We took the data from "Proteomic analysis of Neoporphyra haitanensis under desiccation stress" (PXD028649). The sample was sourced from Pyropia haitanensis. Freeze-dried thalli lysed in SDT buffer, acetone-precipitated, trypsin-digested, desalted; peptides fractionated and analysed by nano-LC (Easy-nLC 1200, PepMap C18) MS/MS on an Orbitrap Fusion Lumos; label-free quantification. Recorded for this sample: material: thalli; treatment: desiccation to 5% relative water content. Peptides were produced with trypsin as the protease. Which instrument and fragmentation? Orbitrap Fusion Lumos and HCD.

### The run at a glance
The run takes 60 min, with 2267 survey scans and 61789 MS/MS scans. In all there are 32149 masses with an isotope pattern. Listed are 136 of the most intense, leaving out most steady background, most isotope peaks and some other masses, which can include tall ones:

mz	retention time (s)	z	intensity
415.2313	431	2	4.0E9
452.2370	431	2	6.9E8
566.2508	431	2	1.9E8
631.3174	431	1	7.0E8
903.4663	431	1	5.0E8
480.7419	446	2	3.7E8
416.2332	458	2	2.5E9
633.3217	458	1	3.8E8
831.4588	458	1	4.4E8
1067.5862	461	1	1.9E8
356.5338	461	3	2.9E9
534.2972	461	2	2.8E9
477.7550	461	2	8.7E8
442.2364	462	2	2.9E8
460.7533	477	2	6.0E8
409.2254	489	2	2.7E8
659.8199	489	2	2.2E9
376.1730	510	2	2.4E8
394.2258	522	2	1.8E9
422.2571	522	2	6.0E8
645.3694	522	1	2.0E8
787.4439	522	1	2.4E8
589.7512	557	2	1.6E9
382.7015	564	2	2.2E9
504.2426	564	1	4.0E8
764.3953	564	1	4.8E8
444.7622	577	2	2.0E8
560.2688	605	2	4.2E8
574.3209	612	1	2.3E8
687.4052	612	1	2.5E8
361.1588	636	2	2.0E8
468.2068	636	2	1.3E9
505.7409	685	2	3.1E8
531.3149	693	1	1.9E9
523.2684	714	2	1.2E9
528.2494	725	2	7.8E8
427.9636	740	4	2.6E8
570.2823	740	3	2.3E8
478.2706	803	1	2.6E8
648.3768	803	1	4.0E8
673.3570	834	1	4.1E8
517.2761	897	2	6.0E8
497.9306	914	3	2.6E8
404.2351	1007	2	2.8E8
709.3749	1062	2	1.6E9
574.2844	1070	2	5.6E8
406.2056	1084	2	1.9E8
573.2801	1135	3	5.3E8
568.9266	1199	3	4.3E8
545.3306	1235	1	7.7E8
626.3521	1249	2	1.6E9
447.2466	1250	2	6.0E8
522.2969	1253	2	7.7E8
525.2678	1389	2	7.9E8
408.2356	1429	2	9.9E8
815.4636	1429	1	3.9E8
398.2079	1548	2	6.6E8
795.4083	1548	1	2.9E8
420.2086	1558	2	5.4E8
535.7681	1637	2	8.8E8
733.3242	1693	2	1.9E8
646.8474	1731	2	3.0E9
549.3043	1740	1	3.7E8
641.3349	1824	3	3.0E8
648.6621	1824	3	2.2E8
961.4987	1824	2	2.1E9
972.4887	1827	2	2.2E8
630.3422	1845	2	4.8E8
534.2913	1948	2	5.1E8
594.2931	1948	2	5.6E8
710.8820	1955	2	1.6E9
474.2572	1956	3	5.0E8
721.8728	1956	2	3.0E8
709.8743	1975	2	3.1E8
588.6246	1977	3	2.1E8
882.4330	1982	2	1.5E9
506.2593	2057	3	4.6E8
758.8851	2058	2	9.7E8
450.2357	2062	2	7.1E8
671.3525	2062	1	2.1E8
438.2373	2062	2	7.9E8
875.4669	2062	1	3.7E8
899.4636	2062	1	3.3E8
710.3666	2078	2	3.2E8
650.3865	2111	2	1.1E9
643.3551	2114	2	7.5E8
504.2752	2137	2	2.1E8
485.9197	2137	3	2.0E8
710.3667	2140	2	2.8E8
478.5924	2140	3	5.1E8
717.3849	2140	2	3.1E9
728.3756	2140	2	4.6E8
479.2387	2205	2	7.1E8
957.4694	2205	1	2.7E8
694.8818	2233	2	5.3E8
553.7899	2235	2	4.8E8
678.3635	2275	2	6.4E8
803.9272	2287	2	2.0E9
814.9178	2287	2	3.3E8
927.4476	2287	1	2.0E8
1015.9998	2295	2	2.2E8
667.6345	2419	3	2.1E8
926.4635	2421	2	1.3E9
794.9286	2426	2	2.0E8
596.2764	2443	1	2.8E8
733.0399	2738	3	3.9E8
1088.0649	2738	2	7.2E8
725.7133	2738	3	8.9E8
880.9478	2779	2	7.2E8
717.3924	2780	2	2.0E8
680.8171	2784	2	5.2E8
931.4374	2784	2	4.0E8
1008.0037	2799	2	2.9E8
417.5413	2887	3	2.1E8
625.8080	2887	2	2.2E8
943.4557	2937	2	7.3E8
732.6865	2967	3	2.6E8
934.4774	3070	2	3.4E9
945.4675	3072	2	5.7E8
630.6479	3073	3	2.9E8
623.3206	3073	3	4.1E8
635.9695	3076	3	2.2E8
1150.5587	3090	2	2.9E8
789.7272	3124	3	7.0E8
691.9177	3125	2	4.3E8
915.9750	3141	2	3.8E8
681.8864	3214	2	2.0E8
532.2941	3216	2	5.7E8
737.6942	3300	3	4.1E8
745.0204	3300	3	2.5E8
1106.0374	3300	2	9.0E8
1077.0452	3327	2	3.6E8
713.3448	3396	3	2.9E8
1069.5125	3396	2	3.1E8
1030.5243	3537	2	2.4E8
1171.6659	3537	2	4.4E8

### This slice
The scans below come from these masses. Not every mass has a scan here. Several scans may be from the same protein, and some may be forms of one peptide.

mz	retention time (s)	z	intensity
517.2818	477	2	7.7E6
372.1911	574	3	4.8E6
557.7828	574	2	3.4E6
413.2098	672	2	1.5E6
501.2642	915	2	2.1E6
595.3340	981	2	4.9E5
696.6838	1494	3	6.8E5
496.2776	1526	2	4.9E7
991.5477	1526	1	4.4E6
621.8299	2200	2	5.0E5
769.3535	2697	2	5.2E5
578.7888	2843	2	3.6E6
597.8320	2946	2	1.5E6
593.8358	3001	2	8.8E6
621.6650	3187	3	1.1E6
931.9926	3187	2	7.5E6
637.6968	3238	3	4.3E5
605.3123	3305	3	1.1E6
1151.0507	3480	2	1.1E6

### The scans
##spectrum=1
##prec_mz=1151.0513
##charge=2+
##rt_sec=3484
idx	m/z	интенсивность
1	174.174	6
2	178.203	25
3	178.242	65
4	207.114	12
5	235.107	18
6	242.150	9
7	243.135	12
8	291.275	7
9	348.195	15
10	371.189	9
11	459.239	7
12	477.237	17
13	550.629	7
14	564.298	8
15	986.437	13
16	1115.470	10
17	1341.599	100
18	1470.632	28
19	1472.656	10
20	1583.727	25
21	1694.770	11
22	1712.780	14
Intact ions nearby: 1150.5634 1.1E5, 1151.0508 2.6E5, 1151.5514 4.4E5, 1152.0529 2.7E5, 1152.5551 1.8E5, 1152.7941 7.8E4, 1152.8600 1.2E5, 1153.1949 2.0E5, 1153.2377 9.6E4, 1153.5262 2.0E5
Assignments: 207.11 = a2+; 235.11 = b2+; 242.15 = LQ internal; 243.14 = LE internal; 348.20 = b3+; 477.24 = b4+; 564.30 = y4+; 986.44 = y7+; 1341.60 = y10+; 1470.63 = y11+; 1583.73 = y12+; 1694.77 = y13-NH3+
Peptide candidates:
1) SFLELQLEPEEMYQNFQR (very likely, 90%)
Source protein: Uncharacterized protein (I4F81_010933, A0ACC3CFA3, Pyropia yezoensis)

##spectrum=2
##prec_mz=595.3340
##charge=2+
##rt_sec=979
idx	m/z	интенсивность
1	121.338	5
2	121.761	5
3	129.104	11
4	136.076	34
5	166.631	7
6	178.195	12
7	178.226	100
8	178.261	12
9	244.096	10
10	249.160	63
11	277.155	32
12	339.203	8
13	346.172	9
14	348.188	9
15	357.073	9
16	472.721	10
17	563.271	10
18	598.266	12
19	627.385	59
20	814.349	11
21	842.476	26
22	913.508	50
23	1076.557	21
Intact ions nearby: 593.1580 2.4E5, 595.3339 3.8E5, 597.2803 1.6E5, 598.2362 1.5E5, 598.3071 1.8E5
Assignments: 129.10 = y1-H2O+; 136.08 = immonium Y; 249.16 = a2+; 277.16 = b2+; 339.20 = PQL internal; 348.19 = b3+; 627.39 = y6+; 842.48 = y8+; 913.51 = y9+; 1076.56 = y10+
Peptide candidates:
1) IYASQPQLAAK (very likely, 90%)
Source protein: Uncharacterized protein (I4F81_003857, A0ACC3BUN7, Pyropia yezoensis)

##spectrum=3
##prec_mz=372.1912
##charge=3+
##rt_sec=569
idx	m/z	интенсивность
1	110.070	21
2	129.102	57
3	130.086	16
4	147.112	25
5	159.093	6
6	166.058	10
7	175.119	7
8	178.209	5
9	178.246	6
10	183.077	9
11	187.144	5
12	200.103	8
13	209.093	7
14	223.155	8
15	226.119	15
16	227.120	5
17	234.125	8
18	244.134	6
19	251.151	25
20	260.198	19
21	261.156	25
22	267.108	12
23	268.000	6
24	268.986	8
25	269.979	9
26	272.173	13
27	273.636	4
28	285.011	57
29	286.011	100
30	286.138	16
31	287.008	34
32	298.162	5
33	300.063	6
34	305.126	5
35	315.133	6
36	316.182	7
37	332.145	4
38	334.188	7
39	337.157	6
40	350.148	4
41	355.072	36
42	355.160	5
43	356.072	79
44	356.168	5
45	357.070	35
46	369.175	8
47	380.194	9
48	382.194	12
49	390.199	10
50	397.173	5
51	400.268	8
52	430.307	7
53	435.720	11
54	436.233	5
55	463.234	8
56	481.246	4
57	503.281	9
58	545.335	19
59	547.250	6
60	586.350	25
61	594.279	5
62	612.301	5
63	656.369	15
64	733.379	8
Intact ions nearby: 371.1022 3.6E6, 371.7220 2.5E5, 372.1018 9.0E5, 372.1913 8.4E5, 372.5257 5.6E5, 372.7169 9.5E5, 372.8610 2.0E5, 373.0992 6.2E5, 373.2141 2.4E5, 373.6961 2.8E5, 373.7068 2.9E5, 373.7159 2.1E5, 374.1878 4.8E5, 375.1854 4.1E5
Assignments: 110.07 = immonium H; 129.10 = y1-H2O+; 130.09 = y1-NH3+; 147.11 = y1+; 227.12 = b2-H2O+; 244.13 = y2-NH3+; 261.16 = y2+; 382.19 = b3+; 390.20 = y3+; 435.72 = y7++; 503.28 = y4+; 594.28 = b5-H2O+; 733.38 = y6+
Peptide candidates:
1) MLHETIENK (near certain, 99%)
Source protein: Uncharacterized protein (I4F81_000607, A0ACC3BJ97, Pyropia yezoensis)

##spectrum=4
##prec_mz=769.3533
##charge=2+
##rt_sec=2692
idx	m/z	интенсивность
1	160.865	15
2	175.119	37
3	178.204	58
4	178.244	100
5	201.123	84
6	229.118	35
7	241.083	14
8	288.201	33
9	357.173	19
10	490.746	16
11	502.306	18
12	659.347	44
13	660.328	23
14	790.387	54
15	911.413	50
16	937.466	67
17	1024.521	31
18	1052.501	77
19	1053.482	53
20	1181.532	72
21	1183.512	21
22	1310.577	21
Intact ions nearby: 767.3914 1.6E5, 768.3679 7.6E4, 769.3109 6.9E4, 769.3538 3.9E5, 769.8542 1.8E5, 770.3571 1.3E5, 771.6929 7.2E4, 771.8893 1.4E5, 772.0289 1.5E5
Assignments: 175.12 = y1+; 201.12 = a2+; 229.12 = b2+; 288.20 = y2+; 357.17 = b3+; 659.35 = y6+; 790.39 = y7+; 937.47 = y8+; 1052.50 = y9+; 1181.53 = y10+
Peptide candidates:
1) DLQEDFMNGAEIR (near certain, 99%)
Source protein: Uncharacterized protein (I4F81_010933, A0ACC3CFA3, Pyropia yezoensis)

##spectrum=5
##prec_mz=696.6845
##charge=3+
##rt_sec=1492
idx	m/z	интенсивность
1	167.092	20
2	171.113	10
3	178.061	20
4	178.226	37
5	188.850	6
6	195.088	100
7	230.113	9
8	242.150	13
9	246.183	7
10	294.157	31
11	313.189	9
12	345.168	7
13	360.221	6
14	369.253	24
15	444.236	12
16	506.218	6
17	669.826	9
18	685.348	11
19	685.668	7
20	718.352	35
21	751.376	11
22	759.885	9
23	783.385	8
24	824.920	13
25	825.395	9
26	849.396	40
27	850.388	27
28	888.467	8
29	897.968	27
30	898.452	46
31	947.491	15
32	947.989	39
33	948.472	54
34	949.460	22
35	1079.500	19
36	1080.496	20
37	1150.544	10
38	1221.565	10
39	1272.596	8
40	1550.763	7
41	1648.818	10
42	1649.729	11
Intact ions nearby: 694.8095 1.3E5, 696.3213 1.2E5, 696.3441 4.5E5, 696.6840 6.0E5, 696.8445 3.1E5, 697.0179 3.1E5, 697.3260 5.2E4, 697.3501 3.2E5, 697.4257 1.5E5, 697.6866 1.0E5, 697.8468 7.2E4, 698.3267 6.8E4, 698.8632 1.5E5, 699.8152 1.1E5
Assignments: 167.09 = a2+; 195.09 = b2+; 246.18 = y2+; 294.16 = b3+; 360.22 = y3+; 751.38 = y6+; 759.89 = y13++; 783.39 = b14++; 947.49 = y16++
Peptide candidates:
1) GHVFEEVQRPGTPMYNVK (very likely, 90%)
Source protein: Uncharacterized protein (I4F81_010933, A0ACC3CFA3, Pyropia yezoensis)

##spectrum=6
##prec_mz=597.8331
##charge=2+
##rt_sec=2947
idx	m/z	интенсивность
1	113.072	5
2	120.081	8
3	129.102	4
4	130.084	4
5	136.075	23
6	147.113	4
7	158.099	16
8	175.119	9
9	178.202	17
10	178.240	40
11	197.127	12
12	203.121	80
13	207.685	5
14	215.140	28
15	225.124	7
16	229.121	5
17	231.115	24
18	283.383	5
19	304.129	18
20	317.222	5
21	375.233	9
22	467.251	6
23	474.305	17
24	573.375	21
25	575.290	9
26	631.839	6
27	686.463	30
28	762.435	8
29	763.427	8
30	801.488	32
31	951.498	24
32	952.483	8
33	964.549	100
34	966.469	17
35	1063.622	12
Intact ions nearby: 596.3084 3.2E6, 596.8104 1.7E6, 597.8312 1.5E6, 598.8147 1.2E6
Assignments: 136.08 = immonium Y; 175.12 = y1+; 203.12 = a2+; 229.12 = DL internal; 231.12 = b2+; 375.23 = y3+; 474.31 = y4+; 573.38 = y5+; 686.46 = y6+; 801.49 = y7+; 964.55 = y8+; 1063.62 = y9+
Peptide candidates:
1) MVYDLVVSIR (near certain, 99%)
Source protein: Uncharacterized protein (I4F81_010933, A0ACC3CFA3, Pyropia yezoensis)

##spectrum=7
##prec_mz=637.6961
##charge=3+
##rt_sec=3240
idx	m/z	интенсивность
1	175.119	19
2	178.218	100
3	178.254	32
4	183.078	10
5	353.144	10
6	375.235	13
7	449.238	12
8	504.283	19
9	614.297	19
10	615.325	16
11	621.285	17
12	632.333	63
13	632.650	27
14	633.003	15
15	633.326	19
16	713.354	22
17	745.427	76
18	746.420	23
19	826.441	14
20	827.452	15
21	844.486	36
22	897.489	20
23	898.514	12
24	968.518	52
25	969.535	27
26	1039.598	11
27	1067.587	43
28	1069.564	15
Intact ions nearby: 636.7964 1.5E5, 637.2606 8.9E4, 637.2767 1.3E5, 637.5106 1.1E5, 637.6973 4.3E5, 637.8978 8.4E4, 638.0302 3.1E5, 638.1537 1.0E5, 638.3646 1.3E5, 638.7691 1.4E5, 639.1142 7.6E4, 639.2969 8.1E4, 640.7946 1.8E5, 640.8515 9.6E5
Assignments: 175.12 = y1+; 375.24 = y3+; 449.24 = b8++; 504.28 = y4+; 614.30 = b5+; 632.33 = y5+; 713.35 = b6+; 745.43 = y6+; 826.44 = b7+; 827.45 = y7-NH3+; 844.49 = y7+; 897.49 = b8+; 968.52 = b9+; 1039.60 = a10+; 1067.59 = b10+
Peptide candidates:
1) VYVDHVLAAVVLQETVR (near certain, 99%)
Source protein: Uncharacterized protein (I4F81_008218, A0ACC3C6T5, Pyropia yezoensis)

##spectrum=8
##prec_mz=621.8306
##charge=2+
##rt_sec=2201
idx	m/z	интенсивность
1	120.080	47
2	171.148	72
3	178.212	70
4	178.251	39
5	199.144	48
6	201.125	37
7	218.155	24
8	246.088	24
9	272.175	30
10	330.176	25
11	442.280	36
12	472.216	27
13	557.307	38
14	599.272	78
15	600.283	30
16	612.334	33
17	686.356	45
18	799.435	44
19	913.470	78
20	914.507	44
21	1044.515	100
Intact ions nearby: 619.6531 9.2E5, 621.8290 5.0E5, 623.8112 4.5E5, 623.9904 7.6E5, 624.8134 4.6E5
Assignments: 171.15 = a2+; 199.14 = b2+; 272.18 = y2+; 442.28 = y4+; 557.31 = b5+; 686.36 = b6+; 799.44 = y7+; 913.47 = y8+; 1044.52 = y9+
Peptide candidates:
1) VVMNLEDVAPR (near certain, 99%)
Source protein: Uncharacterized protein (I4F81_008889, A0ACC3C8A9, Pyropia yezoensis)

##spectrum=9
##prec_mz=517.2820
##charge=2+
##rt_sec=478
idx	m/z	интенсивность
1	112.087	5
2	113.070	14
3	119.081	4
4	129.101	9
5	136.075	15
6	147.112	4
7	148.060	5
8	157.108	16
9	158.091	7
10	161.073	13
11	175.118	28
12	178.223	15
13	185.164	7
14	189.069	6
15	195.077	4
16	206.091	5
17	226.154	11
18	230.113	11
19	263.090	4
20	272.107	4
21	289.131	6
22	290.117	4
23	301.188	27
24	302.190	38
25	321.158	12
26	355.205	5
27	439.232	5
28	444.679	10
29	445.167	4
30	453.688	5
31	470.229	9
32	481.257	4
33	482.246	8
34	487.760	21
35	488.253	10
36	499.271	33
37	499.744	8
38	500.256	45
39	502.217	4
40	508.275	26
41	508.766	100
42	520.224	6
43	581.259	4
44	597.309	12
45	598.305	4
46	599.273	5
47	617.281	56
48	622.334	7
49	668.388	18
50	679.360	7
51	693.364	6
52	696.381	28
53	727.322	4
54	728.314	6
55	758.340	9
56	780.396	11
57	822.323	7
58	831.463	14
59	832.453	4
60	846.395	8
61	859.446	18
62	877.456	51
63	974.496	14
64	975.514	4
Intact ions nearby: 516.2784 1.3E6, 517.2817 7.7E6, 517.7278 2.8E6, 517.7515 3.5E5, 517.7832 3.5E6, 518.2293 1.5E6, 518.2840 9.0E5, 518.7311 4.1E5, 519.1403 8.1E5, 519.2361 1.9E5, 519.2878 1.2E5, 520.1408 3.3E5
Assignments: 112.09 = immonium R-NH3; 136.08 = immonium Y; 157.11 = y1-H2O+; 158.09 = y1-NH3+; 175.12 = y1+; 230.11 = SAA internal; 321.16 = y2-NH3+; 439.23 = y9++; 508.28 = p-H2O++; 508.77 = p-NH3++; 597.31 = b7+; 622.33 = y6+; 668.39 = a8+; 679.36 = b8-NH3+; 693.36 = y7+; 696.38 = b8+; 780.40 = y8+; 859.45 = b9+; 877.46 = y9+
Peptide candidates:
1) RPSAAGGVYR (near certain, 99%)
Source protein: Uncharacterized protein (I4F81_008086, A0ACC3C6E2, Pyropia yezoensis)

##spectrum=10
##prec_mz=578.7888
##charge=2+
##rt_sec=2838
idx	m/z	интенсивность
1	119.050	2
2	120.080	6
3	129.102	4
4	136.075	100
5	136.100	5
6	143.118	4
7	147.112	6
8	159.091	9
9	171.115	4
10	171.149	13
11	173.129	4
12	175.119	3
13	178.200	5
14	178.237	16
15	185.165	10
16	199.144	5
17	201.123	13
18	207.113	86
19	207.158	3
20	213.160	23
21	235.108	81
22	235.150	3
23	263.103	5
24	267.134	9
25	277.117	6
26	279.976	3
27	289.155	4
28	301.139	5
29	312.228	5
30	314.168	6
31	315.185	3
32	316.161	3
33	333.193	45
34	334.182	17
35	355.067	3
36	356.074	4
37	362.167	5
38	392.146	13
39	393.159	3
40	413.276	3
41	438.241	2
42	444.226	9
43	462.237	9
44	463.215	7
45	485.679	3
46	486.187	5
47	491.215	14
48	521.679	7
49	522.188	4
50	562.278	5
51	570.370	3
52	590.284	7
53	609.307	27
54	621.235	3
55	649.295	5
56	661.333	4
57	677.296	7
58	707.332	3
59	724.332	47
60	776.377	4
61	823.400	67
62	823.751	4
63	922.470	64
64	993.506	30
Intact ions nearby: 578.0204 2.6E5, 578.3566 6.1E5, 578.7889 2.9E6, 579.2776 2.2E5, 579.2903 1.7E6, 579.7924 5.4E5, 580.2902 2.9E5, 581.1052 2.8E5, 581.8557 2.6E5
Assignments: 120.08 = immonium F; 129.10 = y1-H2O+; 136.08 = immonium Y; 147.11 = y1+; 159.09 = immonium W; 171.15 = VV-CO internal; 199.14 = VV internal; 207.11 = a2+; 235.11 = b2+; 263.10 = DF internal; 315.19 = y2-H2O+; 333.19 = y2+; 392.15 = DFE internal; 444.23 = y3-H2O+; 462.24 = y3+; 491.22 = VDFE internal; 609.31 = y4+; 724.33 = y5+; 823.40 = y6+; 922.47 = y7+; 993.51 = y8+
Peptide candidates:
1) YAVVDFEWK (near certain, 99%)
Source protein: Uncharacterized protein (I4F81_001003, A0ACC3BKF2, Pyropia yezoensis)

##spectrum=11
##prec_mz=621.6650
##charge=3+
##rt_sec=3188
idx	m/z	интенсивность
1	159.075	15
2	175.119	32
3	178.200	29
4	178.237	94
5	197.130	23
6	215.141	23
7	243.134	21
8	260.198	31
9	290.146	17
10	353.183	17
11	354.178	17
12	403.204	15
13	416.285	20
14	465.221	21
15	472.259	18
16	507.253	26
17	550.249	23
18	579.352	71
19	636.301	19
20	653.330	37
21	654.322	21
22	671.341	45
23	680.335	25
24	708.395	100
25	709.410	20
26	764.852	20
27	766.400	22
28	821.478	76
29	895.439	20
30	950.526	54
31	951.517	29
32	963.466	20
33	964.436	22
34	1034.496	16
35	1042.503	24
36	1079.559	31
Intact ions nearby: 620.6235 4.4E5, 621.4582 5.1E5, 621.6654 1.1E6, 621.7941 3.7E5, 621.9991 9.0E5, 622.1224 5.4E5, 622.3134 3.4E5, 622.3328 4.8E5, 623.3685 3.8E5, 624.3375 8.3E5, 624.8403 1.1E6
Assignments: 215.14 = EL-CO internal; 243.13 = EL internal; 260.20 = y2+; 353.18 = b3-NH3+; 416.29 = y4+; 579.35 = y5+; 653.33 = b6-H2O+; 654.32 = b6-NH3+; 671.34 = b6+; 708.40 = y6+; 766.40 = b7-H2O+; 821.48 = y7+; 895.44 = b8-H2O+; 950.53 = y8+; 1042.50 = b9+; 1079.56 = y9+
Peptide candidates:
1) QLQATELEELEYGVIK (near certain, 99%)
Source protein: Uncharacterized protein (I4F81_001003, A0ACC3BKF2, Pyropia yezoensis)

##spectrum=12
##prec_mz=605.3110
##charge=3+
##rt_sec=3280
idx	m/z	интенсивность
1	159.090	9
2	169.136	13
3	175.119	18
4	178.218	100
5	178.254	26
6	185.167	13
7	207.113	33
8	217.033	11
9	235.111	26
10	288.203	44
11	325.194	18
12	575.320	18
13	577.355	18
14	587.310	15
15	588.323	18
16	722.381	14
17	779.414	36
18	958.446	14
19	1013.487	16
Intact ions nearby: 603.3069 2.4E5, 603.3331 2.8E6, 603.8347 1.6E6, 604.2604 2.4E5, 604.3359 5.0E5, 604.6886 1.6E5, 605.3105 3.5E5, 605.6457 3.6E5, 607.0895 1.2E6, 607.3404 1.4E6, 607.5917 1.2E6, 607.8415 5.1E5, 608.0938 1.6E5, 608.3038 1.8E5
Assignments: 175.12 = y1+; 207.11 = a2+; 235.11 = b2+; 288.20 = y2+; 575.32 = y5+; 722.38 = y6+; 779.41 = y7+; 1013.49 = y9+
Peptide candidates:
1) AYLPVQESFGFTADLR (very likely, 90%)
Source protein: Uncharacterized protein (I4F81_010933, A0ACC3CFA3, Pyropia yezoensis)

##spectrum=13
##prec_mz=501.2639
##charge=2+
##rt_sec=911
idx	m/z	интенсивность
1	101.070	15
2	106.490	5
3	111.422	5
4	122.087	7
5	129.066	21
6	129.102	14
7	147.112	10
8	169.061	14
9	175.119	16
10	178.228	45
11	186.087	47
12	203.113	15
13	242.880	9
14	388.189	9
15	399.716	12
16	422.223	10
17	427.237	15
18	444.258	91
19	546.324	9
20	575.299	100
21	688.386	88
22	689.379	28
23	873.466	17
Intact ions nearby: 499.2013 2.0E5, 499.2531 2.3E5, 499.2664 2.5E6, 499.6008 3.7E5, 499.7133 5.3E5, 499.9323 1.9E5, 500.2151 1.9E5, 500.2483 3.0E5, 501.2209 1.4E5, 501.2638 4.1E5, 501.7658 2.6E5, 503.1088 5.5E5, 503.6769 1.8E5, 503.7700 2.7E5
Assignments: 101.07 = a2+; 129.07 = b2+; 175.12 = y1+; 186.09 = b3+; 399.72 = y7-H2O++; 427.24 = b5+; 444.26 = y4+; 575.30 = y5+; 688.39 = y6+; 873.47 = y8+
Peptide candidates:
1) GAGQIMPTAR (near certain, 99%)
Source protein: Uncharacterized protein (I4F81_010933, A0ACC3CFA3, Pyropia yezoensis)

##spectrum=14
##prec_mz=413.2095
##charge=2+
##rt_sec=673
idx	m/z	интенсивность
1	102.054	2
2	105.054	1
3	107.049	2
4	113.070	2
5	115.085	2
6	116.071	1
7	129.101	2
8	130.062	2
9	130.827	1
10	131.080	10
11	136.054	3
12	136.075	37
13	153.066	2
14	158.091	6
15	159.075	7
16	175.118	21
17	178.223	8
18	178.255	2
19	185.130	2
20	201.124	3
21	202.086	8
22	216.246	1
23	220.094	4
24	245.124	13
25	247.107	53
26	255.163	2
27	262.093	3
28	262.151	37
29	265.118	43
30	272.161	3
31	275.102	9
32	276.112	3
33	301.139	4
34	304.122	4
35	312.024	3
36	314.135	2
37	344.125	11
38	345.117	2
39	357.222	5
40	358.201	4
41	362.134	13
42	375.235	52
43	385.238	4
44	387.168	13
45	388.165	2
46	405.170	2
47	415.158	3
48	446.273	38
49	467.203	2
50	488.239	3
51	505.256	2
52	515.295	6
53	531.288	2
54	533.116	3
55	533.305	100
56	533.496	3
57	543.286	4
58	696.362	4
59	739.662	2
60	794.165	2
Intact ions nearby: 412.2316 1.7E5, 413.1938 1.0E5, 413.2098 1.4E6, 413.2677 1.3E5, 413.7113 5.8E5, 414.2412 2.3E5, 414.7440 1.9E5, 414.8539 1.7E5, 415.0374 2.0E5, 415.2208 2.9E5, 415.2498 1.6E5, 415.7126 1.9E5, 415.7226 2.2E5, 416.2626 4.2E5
Assignments: 102.05 = a1+; 131.08 = SA-CO internal; 136.08 = immonium Y; 158.09 = y1-NH3+; 159.08 = SA internal; 175.12 = y1+; 185.13 = AL internal; 201.12 = LS internal; 245.12 = y2-NH3+; 262.15 = y2+; 265.12 = a2+; 272.16 = SAL internal; 275.10 = b2-H2O+; 357.22 = y3-H2O+; 362.13 = b3-H2O+; 375.24 = y3+; 446.27 = y4+; 515.30 = y5-H2O+; 533.31 = y5+; 696.36 = y6+
Peptide candidates:
1) EYSALSR (near certain, 98%)
Source protein: Uncharacterized protein (I4F81_001003, A0ACC3BKF2, Pyropia yezoensis)

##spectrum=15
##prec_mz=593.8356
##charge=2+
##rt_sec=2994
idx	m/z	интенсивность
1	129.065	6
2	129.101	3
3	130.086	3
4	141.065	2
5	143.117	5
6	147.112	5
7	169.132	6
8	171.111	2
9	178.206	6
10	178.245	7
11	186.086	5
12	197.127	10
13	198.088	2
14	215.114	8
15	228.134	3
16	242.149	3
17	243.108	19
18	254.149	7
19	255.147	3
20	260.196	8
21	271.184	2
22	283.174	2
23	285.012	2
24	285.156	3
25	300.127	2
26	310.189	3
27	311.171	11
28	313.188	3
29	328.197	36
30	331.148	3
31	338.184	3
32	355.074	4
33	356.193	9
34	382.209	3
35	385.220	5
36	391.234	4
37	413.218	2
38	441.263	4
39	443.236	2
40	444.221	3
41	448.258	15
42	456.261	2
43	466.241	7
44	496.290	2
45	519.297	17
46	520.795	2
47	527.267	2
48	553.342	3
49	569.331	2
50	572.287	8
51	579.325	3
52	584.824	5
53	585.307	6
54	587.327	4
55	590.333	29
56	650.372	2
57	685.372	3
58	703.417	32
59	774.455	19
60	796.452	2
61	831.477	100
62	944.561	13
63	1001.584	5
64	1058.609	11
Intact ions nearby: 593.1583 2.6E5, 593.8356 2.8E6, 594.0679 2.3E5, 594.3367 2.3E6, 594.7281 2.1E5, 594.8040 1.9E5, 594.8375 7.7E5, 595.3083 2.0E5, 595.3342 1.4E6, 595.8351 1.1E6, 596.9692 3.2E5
Assignments: 129.07 = b2+; 129.10 = y1-H2O+; 130.09 = y1-NH3+; 143.12 = GL-CO internal; 147.11 = y1+; 171.11 = GL internal; 186.09 = b3+; 215.11 = a4+; 228.13 = GGL internal; 242.15 = LGA internal; 243.11 = b4+; 260.20 = y2+; 285.16 = GGLG internal; 313.19 = GALA internal; 328.20 = a5+; 338.18 = b5-H2O+; 356.19 = b5+; 385.22 = a6+; 391.23 = y3+; 413.22 = b6+; 448.26 = y4+; 466.24 = b7-H2O+; 519.30 = y5+; 579.33 = b8-H2O+; 584.82 = p-H2O++; 590.33 = y6+; 650.37 = b9-H2O+; 703.42 = y7+; 774.46 = y8+; 831.48 = y9+; 944.56 = y10+; 1001.58 = y11+; 1058.61 = y12+
Peptide candidates:
1) GAGGLGALAAGMLK (near certain, 99%)
Source protein: Uncharacterized protein (I4F81_000607, A0ACC3BJ97, Pyropia yezoensis)

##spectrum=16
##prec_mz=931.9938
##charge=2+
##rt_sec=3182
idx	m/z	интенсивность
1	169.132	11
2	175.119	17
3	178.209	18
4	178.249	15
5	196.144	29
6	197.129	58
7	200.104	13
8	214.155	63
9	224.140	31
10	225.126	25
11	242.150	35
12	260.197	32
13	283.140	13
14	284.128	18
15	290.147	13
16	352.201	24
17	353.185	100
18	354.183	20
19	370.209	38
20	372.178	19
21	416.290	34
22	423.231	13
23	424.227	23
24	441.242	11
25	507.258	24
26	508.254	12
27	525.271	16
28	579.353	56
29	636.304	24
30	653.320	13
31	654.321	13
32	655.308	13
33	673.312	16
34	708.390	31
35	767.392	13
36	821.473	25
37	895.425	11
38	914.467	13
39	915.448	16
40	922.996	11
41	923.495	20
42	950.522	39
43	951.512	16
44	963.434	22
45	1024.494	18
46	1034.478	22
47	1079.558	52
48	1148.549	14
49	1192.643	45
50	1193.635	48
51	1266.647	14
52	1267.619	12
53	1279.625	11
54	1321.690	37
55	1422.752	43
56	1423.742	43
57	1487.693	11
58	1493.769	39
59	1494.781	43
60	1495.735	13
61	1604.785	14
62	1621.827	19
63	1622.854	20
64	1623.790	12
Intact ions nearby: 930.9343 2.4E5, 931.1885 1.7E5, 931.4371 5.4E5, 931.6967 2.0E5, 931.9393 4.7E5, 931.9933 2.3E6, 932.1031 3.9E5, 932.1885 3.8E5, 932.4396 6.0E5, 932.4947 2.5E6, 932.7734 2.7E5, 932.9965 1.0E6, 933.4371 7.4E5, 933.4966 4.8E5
Same neutral mass as scan 11, at another charge and at about the same time. Recurring here: that scan's y2+, y4+, y5+, y6+, y7+, y8+ and y9+.
Assignments: 200.10 = QA internal; 214.16 = a2+; 224.14 = b2-H2O+; 225.13 = b2-NH3+; 242.15 = b2+; 260.20 = y2+; 352.20 = b3-H2O+; 353.19 = b3-NH3+; 370.21 = b3+; 372.18 = ELE internal; 416.29 = y4+; 423.23 = b4-H2O+; 424.23 = b4-NH3+; 441.24 = b4+; 525.27 = b5-NH3+; 579.35 = y5+; 653.32 = b6-H2O+; 654.32 = b6-NH3+; 708.39 = y6+; 767.39 = b7-NH3+; 821.47 = y7+; 923.00 = p-H2O++; 923.50 = p-NH3++; 950.52 = y8+; 1024.49 = b9-H2O+; 1079.56 = y9+; 1192.64 = y10+; 1267.62 = b11-NH3+; 1321.69 = y11+; 1422.75 = y12+; 1487.69 = b13-NH3+; 1493.77 = y13+; 1494.78 = y13+ 13C; 1604.79 = y14-NH3+; 1621.83 = y14+
Peptide candidates:
1) QLQATELEELEYGVIK (near certain, 99%)
Source protein: Uncharacterized protein (I4F81_001003, A0ACC3BKF2, Pyropia yezoensis)

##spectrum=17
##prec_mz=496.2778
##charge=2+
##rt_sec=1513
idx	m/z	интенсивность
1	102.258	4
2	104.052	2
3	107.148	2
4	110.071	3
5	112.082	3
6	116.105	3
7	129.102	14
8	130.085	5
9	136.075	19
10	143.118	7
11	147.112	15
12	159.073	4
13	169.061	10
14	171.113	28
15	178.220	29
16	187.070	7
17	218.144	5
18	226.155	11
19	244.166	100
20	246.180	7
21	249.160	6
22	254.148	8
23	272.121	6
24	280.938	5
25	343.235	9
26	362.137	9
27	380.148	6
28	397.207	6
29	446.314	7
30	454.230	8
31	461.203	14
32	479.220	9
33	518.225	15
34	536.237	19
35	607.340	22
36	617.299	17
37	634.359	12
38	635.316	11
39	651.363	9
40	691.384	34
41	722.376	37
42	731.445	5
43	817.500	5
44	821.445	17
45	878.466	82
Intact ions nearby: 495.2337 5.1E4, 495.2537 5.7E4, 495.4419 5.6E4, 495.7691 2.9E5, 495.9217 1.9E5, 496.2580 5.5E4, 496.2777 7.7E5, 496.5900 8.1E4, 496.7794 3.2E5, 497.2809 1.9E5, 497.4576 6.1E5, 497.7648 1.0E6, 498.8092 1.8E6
Assignments: 129.10 = y1-H2O+; 130.09 = y1-NH3+; 136.08 = immonium Y; 143.12 = a2+; 147.11 = y1+; 171.11 = b2+; 226.16 = y2-H2O+; 244.17 = y2+; 343.24 = y3+; 362.14 = DYT-H2O internal; 380.15 = DYT internal; 607.34 = y5+; 722.38 = y6+; 821.45 = y7+; 878.47 = y8+
Peptide candidates:
1) IGVDYTVPK (near certain, 99%)
Source protein: Uncharacterized protein (I4F81_008086, A0ACC3C6E2, Pyropia yezoensis)

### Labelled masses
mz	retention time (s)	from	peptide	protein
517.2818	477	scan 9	RPSAAGGVYR	Uncharacterized protein (A0ACC3C6E2)
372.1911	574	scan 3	MLHETIENK	Uncharacterized protein (A0ACC3BJ97)
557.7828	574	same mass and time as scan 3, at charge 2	MLHETIENK	Uncharacterized protein (A0ACC3BJ97)
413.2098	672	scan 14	EYSALSR	Uncharacterized protein (A0ACC3BKF2)
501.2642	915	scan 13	GAGQIMPTAR	Uncharacterized protein (A0ACC3CFA3)
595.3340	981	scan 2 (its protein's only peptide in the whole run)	IYASQPQLAAK	Uncharacterized protein (A0ACC3BUN7) (rests on one peptide)
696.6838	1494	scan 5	GHVFEEVQRPGTPMYNVK	Uncharacterized protein (A0ACC3CFA3)
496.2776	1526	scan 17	IGVDYTVPK	Uncharacterized protein (A0ACC3C6E2)
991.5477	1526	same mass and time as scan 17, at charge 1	IGVDYTVPK	Uncharacterized protein (A0ACC3C6E2)
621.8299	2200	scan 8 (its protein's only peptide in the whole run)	VVMNLEDVAPR	Uncharacterized protein (A0ACC3C8A9) (rests on one peptide)
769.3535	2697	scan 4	DLQEDFMNGAEIR	Uncharacterized protein (A0ACC3CFA3)
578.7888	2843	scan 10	YAVVDFEWK	Uncharacterized protein (A0ACC3BKF2)
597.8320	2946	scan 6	MVYDLVVSIR	Uncharacterized protein (A0ACC3CFA3)
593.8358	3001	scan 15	GAGGLGALAAGMLK	Uncharacterized protein (A0ACC3BJ97)
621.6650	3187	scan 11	QLQATELEELEYGVIK	Uncharacterized protein (A0ACC3BKF2)
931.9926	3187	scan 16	QLQATELEELEYGVIK	Uncharacterized protein (A0ACC3BKF2)
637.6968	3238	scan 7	VYVDHVLAAVVLQETVR	Uncharacterized protein (A0ACC3C6T5)
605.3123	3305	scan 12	AYLPVQESFGFTADLR	Uncharacterized protein (A0ACC3CFA3)
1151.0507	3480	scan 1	SFLELQLEPEEMYQNFQR	Uncharacterized protein (A0ACC3CFA3)

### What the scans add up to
- Scans 1, 4, 5, 6, 12 and 13: 6 peptides of Uncharacterized protein (I4F81_010933, A0ACC3CFA3, Pyropia yezoensis). These scans cover residues 161-178, 538-550, 699-708, 750-783 and 813-822 of its 841 residues.
- Scans 3 and 15: 2 peptides of Uncharacterized protein (I4F81_000607, A0ACC3BJ97, Pyropia yezoensis). These scans cover residues 24-32 and 149-162 of its 163 residues.
- Scans 9 and 17: 2 peptides of Uncharacterized protein (I4F81_008086, A0ACC3C6E2, Pyropia yezoensis). These scans cover residues 57-65 and 236-245 of its 321 residues.
- Scans 10, 11, 14 and 16: 3 peptides of Uncharacterized protein (I4F81_001003, A0ACC3BKF2, Pyropia yezoensis). These scans cover residues 14-20, 69-77 and 122-137 of its 142 residues.